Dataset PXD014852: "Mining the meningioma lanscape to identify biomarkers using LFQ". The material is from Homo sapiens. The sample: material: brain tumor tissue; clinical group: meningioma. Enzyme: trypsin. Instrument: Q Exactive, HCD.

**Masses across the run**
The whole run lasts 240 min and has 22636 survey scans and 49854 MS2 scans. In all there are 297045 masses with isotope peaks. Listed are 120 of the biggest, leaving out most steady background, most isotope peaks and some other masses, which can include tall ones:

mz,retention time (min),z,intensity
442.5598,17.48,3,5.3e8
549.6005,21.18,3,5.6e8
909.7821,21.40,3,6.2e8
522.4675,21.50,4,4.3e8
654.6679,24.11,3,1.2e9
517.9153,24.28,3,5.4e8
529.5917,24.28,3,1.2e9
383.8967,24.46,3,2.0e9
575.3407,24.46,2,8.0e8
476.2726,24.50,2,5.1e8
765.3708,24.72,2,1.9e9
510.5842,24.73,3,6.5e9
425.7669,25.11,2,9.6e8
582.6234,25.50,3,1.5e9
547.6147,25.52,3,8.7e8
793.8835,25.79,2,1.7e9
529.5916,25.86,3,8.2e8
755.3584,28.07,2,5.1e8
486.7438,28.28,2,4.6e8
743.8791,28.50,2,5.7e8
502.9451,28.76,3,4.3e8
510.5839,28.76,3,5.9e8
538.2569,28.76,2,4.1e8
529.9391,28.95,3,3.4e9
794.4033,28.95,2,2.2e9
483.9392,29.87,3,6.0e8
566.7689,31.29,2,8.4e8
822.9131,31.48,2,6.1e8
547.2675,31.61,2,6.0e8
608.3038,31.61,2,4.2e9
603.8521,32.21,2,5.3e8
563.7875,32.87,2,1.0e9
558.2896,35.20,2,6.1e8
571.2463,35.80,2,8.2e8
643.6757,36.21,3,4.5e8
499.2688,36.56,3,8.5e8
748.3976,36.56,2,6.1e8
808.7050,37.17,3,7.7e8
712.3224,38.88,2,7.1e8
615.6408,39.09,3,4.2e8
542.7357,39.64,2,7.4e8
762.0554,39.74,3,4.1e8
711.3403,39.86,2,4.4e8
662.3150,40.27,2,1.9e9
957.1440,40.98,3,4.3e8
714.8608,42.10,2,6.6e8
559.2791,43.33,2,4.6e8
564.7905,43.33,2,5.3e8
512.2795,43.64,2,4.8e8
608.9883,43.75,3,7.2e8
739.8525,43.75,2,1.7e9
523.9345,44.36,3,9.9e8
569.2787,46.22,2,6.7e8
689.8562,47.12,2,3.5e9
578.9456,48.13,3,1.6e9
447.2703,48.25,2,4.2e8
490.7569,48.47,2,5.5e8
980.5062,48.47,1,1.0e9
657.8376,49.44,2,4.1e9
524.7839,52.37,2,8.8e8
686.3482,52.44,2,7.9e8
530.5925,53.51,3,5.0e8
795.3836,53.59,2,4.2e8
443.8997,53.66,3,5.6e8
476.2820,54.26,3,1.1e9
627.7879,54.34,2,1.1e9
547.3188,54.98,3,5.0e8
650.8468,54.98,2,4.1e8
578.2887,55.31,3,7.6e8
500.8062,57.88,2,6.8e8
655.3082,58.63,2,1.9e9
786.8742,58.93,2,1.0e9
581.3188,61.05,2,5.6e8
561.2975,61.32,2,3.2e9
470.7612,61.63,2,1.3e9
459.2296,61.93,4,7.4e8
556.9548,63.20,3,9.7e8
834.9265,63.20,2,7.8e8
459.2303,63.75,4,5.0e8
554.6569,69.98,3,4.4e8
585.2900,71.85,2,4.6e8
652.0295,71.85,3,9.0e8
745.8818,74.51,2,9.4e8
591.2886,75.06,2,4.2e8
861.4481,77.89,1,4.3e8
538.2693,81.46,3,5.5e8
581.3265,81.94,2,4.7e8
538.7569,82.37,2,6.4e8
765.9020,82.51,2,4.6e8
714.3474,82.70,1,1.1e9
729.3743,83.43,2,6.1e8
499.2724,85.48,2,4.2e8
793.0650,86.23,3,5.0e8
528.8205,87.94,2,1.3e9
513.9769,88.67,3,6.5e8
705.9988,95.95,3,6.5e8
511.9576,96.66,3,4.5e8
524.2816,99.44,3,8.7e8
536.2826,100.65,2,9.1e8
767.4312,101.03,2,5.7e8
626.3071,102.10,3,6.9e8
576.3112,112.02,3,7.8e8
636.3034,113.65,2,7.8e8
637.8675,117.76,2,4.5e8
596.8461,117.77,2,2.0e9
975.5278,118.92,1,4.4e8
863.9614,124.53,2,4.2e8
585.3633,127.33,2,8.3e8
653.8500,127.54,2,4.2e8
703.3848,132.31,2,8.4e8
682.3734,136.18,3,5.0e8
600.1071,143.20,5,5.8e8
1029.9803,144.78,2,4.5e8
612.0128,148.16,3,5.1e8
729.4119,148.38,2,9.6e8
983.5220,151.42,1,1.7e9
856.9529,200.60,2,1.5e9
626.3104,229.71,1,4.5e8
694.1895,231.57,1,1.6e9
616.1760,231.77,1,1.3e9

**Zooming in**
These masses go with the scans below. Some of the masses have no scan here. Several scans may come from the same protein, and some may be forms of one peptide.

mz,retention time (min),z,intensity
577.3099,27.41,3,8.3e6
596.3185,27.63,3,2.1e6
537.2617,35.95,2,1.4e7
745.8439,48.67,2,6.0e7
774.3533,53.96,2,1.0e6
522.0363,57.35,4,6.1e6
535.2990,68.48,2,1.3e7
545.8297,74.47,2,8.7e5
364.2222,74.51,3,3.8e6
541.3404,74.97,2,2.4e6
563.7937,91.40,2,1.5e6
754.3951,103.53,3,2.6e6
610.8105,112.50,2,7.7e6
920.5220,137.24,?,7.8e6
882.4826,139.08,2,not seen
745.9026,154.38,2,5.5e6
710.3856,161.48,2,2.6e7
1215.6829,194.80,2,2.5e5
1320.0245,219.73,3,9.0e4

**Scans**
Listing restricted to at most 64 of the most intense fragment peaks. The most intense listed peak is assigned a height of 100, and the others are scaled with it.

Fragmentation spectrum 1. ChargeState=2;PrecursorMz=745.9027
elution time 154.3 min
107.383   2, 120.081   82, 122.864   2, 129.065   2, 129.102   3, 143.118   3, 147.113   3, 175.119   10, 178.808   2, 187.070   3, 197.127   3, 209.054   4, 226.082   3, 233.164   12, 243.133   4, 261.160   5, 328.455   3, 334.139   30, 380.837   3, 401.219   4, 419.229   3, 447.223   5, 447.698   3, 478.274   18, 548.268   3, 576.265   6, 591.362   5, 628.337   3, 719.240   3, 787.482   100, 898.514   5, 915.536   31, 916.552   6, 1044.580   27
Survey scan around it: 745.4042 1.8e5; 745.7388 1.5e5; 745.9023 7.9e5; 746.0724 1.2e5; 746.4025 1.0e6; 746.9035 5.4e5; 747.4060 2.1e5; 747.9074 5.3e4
Identified fragments:
175.119	y1
478.274	y4
591.362	y5
787.482	y7
915.536	y8
1044.580	y9
187.070	b2
334.139	b3
447.223	b4
576.265	b5
898.514	y8-NH3
419.229	a4
548.268	a5
197.127	internal PV
233.164	internal FL-CO
243.133	internal LE
261.160	internal FL
120.081	F immonium
Plausible peptides: {"ADFLEQPVLGFVR": "99%"}

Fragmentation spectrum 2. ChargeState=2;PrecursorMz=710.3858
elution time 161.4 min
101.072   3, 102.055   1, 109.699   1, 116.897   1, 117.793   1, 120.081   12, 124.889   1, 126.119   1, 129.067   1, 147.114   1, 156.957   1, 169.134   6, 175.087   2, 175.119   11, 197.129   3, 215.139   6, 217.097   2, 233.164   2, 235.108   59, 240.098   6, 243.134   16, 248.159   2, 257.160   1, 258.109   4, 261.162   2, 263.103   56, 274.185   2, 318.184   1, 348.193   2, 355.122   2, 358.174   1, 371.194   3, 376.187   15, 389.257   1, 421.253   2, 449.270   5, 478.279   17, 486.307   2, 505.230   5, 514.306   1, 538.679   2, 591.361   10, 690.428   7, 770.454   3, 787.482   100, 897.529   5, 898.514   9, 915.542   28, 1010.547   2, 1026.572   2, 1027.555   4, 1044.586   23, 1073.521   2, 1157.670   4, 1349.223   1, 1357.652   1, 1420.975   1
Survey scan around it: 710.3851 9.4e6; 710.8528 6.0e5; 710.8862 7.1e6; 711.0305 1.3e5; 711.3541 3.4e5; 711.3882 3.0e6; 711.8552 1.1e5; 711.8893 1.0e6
Against scan 1, this peptide measures about 71.03 Da lighter. Recurring here: scan 1's y1, y4, y5, y7, y8 and y9. Shifted by that mass: that scan's b3 to 263.103 (b2 here), b4 to 376.187 (b3 here), b5 to 505.230 (b4 here).
Identified fragments:
175.119	y1
274.185	y2
421.253	y3
478.279	y4
591.361	y5
690.428	y6
787.482	y7
915.542	y8
1044.586	y9
1157.670	y10
263.103	b2
376.187	b3
505.230	b4
257.160	y2-NH3
770.454	y7-NH3
898.514	y8-NH3
1026.572	y9-H2O
1027.555	y9-NH3
358.174	b3-H2O
235.108	a2
348.193	a3
169.134	internal PV-CO
197.129	internal PV
215.139	internal LE-CO
233.164	internal FL-CO
240.098	internal EQ-H2O
243.134	internal LE
258.109	internal EQ
261.162	internal FL
318.184	internal LGF
371.194	internal LEQ
514.306	internal PVLGF
101.072	Q immonium
102.055	E immonium
120.081	F immonium
Plausible peptides: {"DFLEQPVLGFVR": "99%"}

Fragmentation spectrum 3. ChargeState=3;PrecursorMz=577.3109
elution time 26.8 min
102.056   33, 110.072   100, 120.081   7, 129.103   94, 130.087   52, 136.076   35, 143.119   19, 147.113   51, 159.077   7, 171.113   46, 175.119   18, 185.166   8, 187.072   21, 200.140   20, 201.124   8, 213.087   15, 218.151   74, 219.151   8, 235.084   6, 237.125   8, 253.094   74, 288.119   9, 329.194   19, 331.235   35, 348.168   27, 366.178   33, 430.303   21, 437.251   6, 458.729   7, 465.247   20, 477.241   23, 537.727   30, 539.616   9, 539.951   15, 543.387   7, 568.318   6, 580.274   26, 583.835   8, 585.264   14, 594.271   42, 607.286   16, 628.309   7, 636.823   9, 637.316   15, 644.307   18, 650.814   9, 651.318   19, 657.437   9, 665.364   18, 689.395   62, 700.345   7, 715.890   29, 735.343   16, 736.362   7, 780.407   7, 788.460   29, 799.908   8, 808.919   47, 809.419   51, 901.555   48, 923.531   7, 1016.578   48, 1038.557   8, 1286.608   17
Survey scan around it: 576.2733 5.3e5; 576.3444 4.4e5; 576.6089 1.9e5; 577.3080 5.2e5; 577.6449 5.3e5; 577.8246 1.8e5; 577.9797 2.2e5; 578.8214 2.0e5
Identified fragments:
147.113	y1
218.151	y2
331.235	y3
430.303	y4
543.387	y5
657.437	y6
923.531	y8
1038.557	y9
583.835	y10²⁺
665.364	y11²⁺
715.890	y12²⁺
780.407	y13²⁺
808.919	y14²⁺
539.616	y14³⁺
171.113	b2
594.271	b10²⁺
650.814	b11²⁺
700.345	b12²⁺
129.103	y1-H2O
130.087	y1-NH3
200.140	y2-H2O
201.124	y2-NH3
799.908	y14-H2O²⁺
585.264	b10-H2O²⁺
143.119	a2
159.077	internal GE-CO
187.072	internal GE
253.094	internal DH
288.119	internal GET
102.056	E immonium
110.072	H immonium
136.076	Y immonium
539.951	y14³⁺ isotope
809.419	y14²⁺ isotope
Plausible peptides: {"LGETYKDHENIVIAK": "99%"}

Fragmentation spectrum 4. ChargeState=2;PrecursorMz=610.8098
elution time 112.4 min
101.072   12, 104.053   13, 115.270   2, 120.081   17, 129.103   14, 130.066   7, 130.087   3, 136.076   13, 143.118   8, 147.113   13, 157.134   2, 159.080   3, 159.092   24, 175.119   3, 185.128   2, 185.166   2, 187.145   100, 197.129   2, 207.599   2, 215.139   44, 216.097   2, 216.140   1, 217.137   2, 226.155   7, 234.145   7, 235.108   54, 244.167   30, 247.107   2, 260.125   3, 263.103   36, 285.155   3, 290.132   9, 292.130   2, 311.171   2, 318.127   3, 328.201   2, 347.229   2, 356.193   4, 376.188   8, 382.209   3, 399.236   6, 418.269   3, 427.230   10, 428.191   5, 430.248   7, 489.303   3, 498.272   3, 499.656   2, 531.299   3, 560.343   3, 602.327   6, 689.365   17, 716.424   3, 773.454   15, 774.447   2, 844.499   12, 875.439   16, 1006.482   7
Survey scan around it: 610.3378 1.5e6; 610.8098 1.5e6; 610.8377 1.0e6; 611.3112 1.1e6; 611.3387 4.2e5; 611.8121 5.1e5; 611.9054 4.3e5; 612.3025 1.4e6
Identified fragments:
147.113	y1
244.167	y2
430.248	y3
531.299	y4
602.327	y5
689.365	y6
875.439	y7
1006.482	y8
215.139	b2
129.103	y1-H2O
130.087	y1-NH3
226.155	y2-H2O
197.129	b2-H2O
187.145	a2
260.125	internal SAT
290.132	internal MW-CO
318.127	internal MW
104.053	M immonium
159.092	W immonium
216.140	b2 isotope
Plausible peptides: {"TLMWSATWPK": "99%"}

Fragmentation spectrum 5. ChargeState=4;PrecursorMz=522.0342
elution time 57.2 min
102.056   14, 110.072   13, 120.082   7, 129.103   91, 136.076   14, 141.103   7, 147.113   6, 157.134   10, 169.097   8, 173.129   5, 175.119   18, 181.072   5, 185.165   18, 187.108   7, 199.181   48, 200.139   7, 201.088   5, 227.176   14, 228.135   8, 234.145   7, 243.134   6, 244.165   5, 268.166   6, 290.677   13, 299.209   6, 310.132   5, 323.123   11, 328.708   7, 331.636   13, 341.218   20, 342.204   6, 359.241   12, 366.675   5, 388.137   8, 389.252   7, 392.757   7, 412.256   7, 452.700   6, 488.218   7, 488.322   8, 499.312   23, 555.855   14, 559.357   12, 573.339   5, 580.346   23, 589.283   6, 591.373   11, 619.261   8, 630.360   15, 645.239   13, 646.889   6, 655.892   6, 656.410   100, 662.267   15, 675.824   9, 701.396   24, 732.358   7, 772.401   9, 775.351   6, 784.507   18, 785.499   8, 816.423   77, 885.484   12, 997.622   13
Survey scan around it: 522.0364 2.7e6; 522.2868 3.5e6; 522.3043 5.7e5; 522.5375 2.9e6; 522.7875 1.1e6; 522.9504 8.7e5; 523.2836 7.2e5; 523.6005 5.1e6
Identified fragments:
175.119	y1
389.252	y3
488.322	y4
559.357	y5
656.410	y6
328.708	y6²⁺
784.507	y7
392.757	y7²⁺
997.622	y10
499.312	y10²⁺
555.855	y11²⁺
591.373	y12²⁺
655.892	y13²⁺
181.072	b1
662.267	b6
331.636	b6²⁺
775.351	b7
452.700	b8²⁺
488.218	b9²⁺
646.889	y13-H2O²⁺
228.135	internal LGG
268.166	internal PAV
102.056	E immonium
110.072	H immonium
Plausible peptides: {"(carb)-HSHAGELEALGGVKPAVLTR": "80%"}

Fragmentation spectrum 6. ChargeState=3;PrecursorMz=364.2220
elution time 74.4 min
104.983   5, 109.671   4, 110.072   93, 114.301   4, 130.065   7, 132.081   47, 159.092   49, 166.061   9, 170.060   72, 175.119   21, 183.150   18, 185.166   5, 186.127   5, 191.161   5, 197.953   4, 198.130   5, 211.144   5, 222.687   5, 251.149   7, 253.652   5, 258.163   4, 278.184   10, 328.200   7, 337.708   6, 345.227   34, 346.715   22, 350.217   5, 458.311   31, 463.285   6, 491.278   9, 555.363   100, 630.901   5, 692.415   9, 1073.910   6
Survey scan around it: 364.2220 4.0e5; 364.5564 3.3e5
Identified fragments:
175.119	y1
345.227	y3
458.311	y4
555.363	y5
278.184	y5²⁺
692.415	y6
346.715	y6²⁺
328.200	y3-NH3
258.163	a2
183.150	internal PL-CO
211.144	internal PL
251.149	internal IH
110.072	H immonium
159.092	W immonium
Plausible peptides: {"WVIHPLGLR": "99%"}

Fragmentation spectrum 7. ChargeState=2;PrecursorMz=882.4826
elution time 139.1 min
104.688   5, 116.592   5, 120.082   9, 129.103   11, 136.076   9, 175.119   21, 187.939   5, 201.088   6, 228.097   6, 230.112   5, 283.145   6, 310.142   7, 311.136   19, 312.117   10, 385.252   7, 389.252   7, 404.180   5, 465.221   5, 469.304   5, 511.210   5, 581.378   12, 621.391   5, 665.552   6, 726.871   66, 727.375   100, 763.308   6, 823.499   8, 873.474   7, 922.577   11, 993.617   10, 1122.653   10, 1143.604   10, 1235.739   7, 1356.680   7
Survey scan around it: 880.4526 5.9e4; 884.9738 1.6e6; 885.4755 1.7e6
Identified fragments:
175.119	y1
385.252	y3
581.378	y5
823.499	y7
922.577	y8
993.617	y9
1122.653	y10
1235.739	y11
311.136	b3-H2O
312.117	b3-NH3
511.210	b5-H2O
230.112	a2
873.474	precursor-H2O²⁺
Plausible peptides: {"QEAAELEAVELPVPIR": "99%"}

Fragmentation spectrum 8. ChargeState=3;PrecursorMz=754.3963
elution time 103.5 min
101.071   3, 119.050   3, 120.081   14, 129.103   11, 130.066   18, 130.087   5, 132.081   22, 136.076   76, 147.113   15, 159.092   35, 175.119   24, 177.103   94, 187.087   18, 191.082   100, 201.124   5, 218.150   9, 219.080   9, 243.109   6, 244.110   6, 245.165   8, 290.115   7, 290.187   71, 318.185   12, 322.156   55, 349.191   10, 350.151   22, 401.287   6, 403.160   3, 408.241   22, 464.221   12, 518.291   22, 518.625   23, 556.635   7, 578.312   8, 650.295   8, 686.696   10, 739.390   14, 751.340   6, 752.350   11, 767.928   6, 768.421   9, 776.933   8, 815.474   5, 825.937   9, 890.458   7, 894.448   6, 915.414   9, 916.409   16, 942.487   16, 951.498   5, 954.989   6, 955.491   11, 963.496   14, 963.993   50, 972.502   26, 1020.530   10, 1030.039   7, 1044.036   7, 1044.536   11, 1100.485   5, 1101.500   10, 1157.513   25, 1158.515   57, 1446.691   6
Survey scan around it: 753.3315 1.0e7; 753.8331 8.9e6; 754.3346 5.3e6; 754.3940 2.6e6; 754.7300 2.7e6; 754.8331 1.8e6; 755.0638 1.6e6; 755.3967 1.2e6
Identified fragments:
175.119	y1
401.287	y3
815.474	y6
408.241	y6²⁺
578.312	y9²⁺
776.933	y12²⁺
972.502	y15²⁺
318.185	b2
1446.691	b11
1044.036	b16²⁺
767.928	y12-H2O²⁺
768.421	y12-NH3²⁺
825.937	y13-NH3²⁺
890.458	y14-NH3²⁺
963.496	y15-H2O²⁺
963.993	y15-NH3²⁺
1020.530	y16-NH3²⁺
177.103	a1
290.187	a2
101.071	Q immonium
120.081	F immonium
1044.536	b16²⁺ isotope
Plausible peptides: {"(cam)-FIFEDQIRPQDREELLR": "25%"}

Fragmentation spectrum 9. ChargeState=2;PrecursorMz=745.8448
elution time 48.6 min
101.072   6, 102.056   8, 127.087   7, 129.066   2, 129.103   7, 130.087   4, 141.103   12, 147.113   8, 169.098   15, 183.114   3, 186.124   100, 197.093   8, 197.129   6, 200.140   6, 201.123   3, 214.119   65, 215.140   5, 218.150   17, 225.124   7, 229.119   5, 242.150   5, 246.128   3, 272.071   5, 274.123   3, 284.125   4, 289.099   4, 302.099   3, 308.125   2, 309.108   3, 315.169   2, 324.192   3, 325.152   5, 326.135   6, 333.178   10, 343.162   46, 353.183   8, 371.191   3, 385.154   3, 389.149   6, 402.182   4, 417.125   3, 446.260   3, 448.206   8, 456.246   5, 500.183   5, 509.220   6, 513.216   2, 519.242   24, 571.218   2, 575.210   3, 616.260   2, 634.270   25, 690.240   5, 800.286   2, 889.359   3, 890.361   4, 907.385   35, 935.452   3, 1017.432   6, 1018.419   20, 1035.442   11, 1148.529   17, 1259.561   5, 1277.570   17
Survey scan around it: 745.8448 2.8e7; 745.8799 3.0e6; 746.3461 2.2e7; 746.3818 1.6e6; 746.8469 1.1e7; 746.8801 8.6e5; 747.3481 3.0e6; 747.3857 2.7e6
Identified fragments:
147.113	y1
218.150	y2
333.178	y3
448.206	y4
519.242	y5
634.270	y6
907.385	y8
1035.442	y9
1148.529	y10
1277.570	y11
214.119	b2
343.162	b3
456.246	b4
129.103	y1-H2O
130.087	y1-NH3
200.140	y2-H2O
201.123	y2-NH3
616.260	y6-H2O
890.361	y8-NH3
1017.432	y9-H2O
1018.419	y9-NH3
509.220	y9-H2O²⁺
1259.561	y11-H2O
197.093	b2-NH3
325.152	b3-H2O
326.135	b3-NH3
186.124	a2
315.169	a3
229.119	internal VE
242.150	internal LQ
246.128	internal C(cam)L-CO
274.123	internal C(cam)L
289.099	internal QC(cam)
302.099	internal DAD
353.183	internal ELQ-H2O
371.191	internal ELQ
389.149	internal C(cam)LD
402.182	internal LQC(cam)
417.125	internal DADD
101.072	Q immonium
102.056	E immonium
Plausible peptides: {"NVELQC(cam)LDADDAK": "99%"}

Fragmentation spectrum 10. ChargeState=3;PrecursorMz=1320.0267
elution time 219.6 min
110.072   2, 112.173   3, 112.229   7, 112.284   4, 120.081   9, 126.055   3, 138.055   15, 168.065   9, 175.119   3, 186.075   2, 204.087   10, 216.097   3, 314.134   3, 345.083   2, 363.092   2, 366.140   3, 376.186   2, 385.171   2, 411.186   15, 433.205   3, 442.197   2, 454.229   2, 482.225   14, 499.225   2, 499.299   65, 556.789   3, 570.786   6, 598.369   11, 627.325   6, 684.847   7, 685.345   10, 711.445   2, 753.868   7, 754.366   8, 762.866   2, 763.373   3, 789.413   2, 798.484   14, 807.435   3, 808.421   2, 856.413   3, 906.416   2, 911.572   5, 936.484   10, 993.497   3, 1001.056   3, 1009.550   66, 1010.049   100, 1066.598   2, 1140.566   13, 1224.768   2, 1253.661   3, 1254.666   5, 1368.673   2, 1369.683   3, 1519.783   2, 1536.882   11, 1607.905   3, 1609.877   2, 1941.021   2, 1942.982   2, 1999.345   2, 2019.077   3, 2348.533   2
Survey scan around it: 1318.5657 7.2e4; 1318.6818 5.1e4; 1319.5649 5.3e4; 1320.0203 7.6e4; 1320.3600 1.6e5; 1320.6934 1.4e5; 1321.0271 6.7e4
Identified fragments:
175.119	y1
499.299	y4
598.369	y5
711.445	y6
798.484	y7
911.572	y8
1536.882	y14
1607.905	y15
1009.550	y19²⁺
807.435	b7
936.484	b8
993.497	b9
1140.566	b10
570.786	b10²⁺
1253.661	b11
627.325	b11²⁺
1368.673	b12
684.847	b12²⁺
789.413	b7-H2O
216.097	a2
314.134	internal PTD
376.186	internal FLD
385.171	internal PTDA
411.186	internal PPTD
433.205	internal GFLD
482.225	internal PPTDA
110.072	H immonium
120.081	F immonium
685.345	b12²⁺ isotope
1010.049	y19²⁺ isotope
1369.683	b12 isotope
Plausible peptides: {"(cam)-GELLHSLEGFLDC(cam)SLVLPPTDAPSEQALLSLVPVQR": "25%", "GELLH(cam)SLEGFLDC(cam)SLVLPPTDAPSEQALLSLVPVQR": "10%"}
Localization is not certain.

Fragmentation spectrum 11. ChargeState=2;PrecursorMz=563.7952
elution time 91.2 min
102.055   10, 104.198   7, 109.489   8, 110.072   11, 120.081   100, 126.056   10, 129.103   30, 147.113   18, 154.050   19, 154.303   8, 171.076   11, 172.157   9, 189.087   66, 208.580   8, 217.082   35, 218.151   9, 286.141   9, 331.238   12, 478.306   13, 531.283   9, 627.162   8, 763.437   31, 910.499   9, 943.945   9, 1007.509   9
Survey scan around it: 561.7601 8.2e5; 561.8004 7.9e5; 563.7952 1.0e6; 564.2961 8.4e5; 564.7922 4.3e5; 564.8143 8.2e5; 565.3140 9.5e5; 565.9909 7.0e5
Identified fragments:
147.113	y1
218.151	y2
331.238	y3
478.306	y4
763.437	y7
910.499	y8
217.082	b2
129.103	y1-H2O
189.087	a2
286.141	internal GEV
102.055	E immonium
120.081	F immonium
Plausible peptides: {"SEFGEVFLAK": "99%"}

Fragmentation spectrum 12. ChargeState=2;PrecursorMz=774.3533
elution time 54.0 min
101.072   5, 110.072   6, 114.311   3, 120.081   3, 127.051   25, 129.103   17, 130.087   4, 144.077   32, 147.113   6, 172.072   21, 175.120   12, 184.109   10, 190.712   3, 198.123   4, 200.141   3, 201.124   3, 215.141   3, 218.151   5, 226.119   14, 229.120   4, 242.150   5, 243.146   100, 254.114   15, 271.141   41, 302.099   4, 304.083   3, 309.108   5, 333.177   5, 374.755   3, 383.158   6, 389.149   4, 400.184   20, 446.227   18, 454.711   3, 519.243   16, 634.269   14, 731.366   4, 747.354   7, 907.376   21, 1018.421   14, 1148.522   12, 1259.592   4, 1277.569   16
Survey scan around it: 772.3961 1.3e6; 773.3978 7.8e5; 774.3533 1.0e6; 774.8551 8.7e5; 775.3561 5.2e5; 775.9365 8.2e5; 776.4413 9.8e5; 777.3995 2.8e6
Compared with scan 9, the neutral mass is about 57.02 Da heavier. Shared peaks include scan 9's y1, y2, y3, y5, y6, y10 and y11. Shifted by that mass: that scan's b2 to 271.141, b3 to 400.184.
Identified fragments:
147.113	y1
218.151	y2
333.177	y3
519.243	y5
634.269	y6
747.354	y7
1148.522	y10
1277.569	y11
172.072	b1
271.141	b2
400.184	b3
129.103	y1-H2O
130.087	y1-NH3
200.141	y2-H2O
201.124	y2-NH3
1018.421	y9-NH3
254.114	b2-NH3
383.158	b3-NH3
144.077	a1
243.146	a2
229.120	internal VE
242.150	internal LQ
302.099	internal DAD
389.149	internal C(cam)LD
101.072	Q immonium
Plausible peptides: {"(cam)-NVELQC(cam)LDADDAK": "80%"}

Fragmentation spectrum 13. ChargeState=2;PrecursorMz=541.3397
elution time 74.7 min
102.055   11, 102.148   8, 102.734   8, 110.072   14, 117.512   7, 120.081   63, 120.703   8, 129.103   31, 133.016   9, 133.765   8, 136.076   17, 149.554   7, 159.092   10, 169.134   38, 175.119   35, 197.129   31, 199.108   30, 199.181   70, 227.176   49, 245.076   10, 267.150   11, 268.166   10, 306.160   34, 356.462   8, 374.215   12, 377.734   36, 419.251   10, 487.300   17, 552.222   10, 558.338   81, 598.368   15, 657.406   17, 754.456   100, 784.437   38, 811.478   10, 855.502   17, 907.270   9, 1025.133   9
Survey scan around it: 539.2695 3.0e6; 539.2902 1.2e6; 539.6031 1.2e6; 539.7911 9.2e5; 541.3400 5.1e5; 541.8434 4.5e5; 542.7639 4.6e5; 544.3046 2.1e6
Identified fragments:
175.119	y1
374.215	y4
487.300	y5
558.338	y6
657.406	y7
754.456	y8
377.734	y8²⁺
855.502	y9
227.176	b2
419.251	y9-H2O²⁺
199.181	a2
169.134	internal PV-CO
197.129	internal PV
199.108	internal TP
268.166	internal PVA
Plausible peptides: {"LLTPVAIAAGR": "99%"}

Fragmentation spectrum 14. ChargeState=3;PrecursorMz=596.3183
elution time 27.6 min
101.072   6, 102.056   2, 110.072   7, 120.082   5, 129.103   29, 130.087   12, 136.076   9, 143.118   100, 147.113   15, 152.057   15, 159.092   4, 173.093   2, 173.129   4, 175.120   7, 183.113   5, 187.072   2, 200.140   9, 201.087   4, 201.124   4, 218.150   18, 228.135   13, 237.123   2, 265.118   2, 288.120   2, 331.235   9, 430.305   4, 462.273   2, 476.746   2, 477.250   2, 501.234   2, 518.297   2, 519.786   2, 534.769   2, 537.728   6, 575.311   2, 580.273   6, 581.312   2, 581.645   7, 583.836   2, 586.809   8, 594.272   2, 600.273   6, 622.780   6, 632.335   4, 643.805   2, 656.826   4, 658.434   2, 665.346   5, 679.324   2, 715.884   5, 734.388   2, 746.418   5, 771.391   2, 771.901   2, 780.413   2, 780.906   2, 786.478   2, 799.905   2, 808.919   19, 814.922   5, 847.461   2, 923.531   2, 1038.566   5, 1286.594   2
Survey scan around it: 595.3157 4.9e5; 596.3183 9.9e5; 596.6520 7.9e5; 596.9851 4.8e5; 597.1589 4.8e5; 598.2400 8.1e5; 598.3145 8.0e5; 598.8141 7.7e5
Against scan 3, the neutral mass is about 57.02 Da heavier. Shared peaks include that scan's y3, y4, y8, y9, y10²⁺, y12²⁺, y13²⁺ and y14²⁺. Moved by the same mass, divided by the ion's charge: scan 3's b2 to 228.135, b10²⁺ to 622.780, b11²⁺ to 679.324.
Identified fragments:
147.113	y1
218.150	y2
331.235	y3
430.305	y4
786.478	y7
923.531	y8
462.273	y8²⁺
1038.566	y9
519.786	y9²⁺
583.836	y10²⁺
715.884	y12²⁺
780.413	y13²⁺
808.919	y14²⁺
228.135	b2
501.234	b8²⁺
622.780	b10²⁺
679.324	b11²⁺
129.103	y1-H2O
130.087	y1-NH3
201.124	y2-NH3
575.311	y10-NH3²⁺
771.391	y13-H2O²⁺
771.901	y13-NH3²⁺
799.905	y14-H2O²⁺
143.118	a1
200.140	a2
187.072	internal GE
237.123	internal TY-CO
265.118	internal TY
288.120	internal GET
102.056	E immonium
110.072	H immonium
136.076	Y immonium
Plausible peptides: {"(cam)-LGETYKDHENIVIAK": "85%"}

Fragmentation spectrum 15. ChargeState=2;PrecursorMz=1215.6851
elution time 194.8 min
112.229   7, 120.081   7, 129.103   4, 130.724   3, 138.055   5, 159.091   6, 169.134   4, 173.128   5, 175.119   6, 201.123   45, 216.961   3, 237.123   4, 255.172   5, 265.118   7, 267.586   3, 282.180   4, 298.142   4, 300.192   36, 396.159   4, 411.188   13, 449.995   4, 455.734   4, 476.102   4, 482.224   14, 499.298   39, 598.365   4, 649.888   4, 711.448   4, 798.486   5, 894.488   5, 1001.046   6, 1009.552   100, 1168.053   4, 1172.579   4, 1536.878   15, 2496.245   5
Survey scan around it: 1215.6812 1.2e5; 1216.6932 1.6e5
Identified fragments:
175.119	y1
499.298	y4
598.365	y5
711.448	y6
798.486	y7
1536.878	y14
1009.552	y19²⁺
201.123	b2
300.192	b3
894.488	b9
1001.046	y19-NH3²⁺
282.180	b3-H2O
173.128	a2
411.188	internal PPTD
482.224	internal PPTDA
Plausible peptides: {"SLVLPPTDAPSEQALLSLVPVQR": "90%"}

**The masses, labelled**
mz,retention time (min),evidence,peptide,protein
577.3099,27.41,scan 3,LGETYKDHENIVIAK,P4HB
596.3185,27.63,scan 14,(cam)-LGETYKDHENIVIAK,P4HB
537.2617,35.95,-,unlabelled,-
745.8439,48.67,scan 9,NVELQC(cam)LDADDAK,SLC4A1
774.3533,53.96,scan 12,(cam)-NVELQC(cam)LDADDAK (uncertain),"SLC4A1, if the peptide is right"
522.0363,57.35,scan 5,(carb)-HSHAGELEALGGVKPAVLTR (uncertain),"SLC4A1, if the peptide is right"
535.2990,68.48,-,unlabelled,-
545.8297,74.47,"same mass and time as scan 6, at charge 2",WVIHPLGLR,SLC4A1
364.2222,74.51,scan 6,WVIHPLGLR,SLC4A1
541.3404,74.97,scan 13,LLTPVAIAAGR,GSR
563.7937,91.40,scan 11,SEFGEVFLAK,PTK7
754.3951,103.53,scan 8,(cam)-FIFEDQIRPQDREELLR (only a guess),"SLC4A1, if the peptide is right"
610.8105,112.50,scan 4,TLMWSATWPK,DDX17 (or a close relative)
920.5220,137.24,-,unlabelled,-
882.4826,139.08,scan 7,QEAAELEAVELPVPIR,SLC4A1
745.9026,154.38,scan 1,ADFLEQPVLGFVR,SLC4A1
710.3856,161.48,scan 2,DFLEQPVLGFVR,SLC4A1
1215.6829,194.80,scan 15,SLVLPPTDAPSEQALLSLVPVQR,SLC4A1
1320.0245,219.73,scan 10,(cam)-GELLHSLEGFLDC(cam)SLVLPPTDAPSEQALLSLVPVQR (only a guess),"SLC4A1, if the peptide is right"

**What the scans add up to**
- Scans 1, 2, 6, 7, 9 and 15: 6 peptides of Band 3 anion transport protein (SLC4A1, P02730). These scans cover residues 234-246, 248-263, 318-340, 648-656 and 880-892 of its 911 residues. Scans 5, 8, 10 and 12 may belong here too.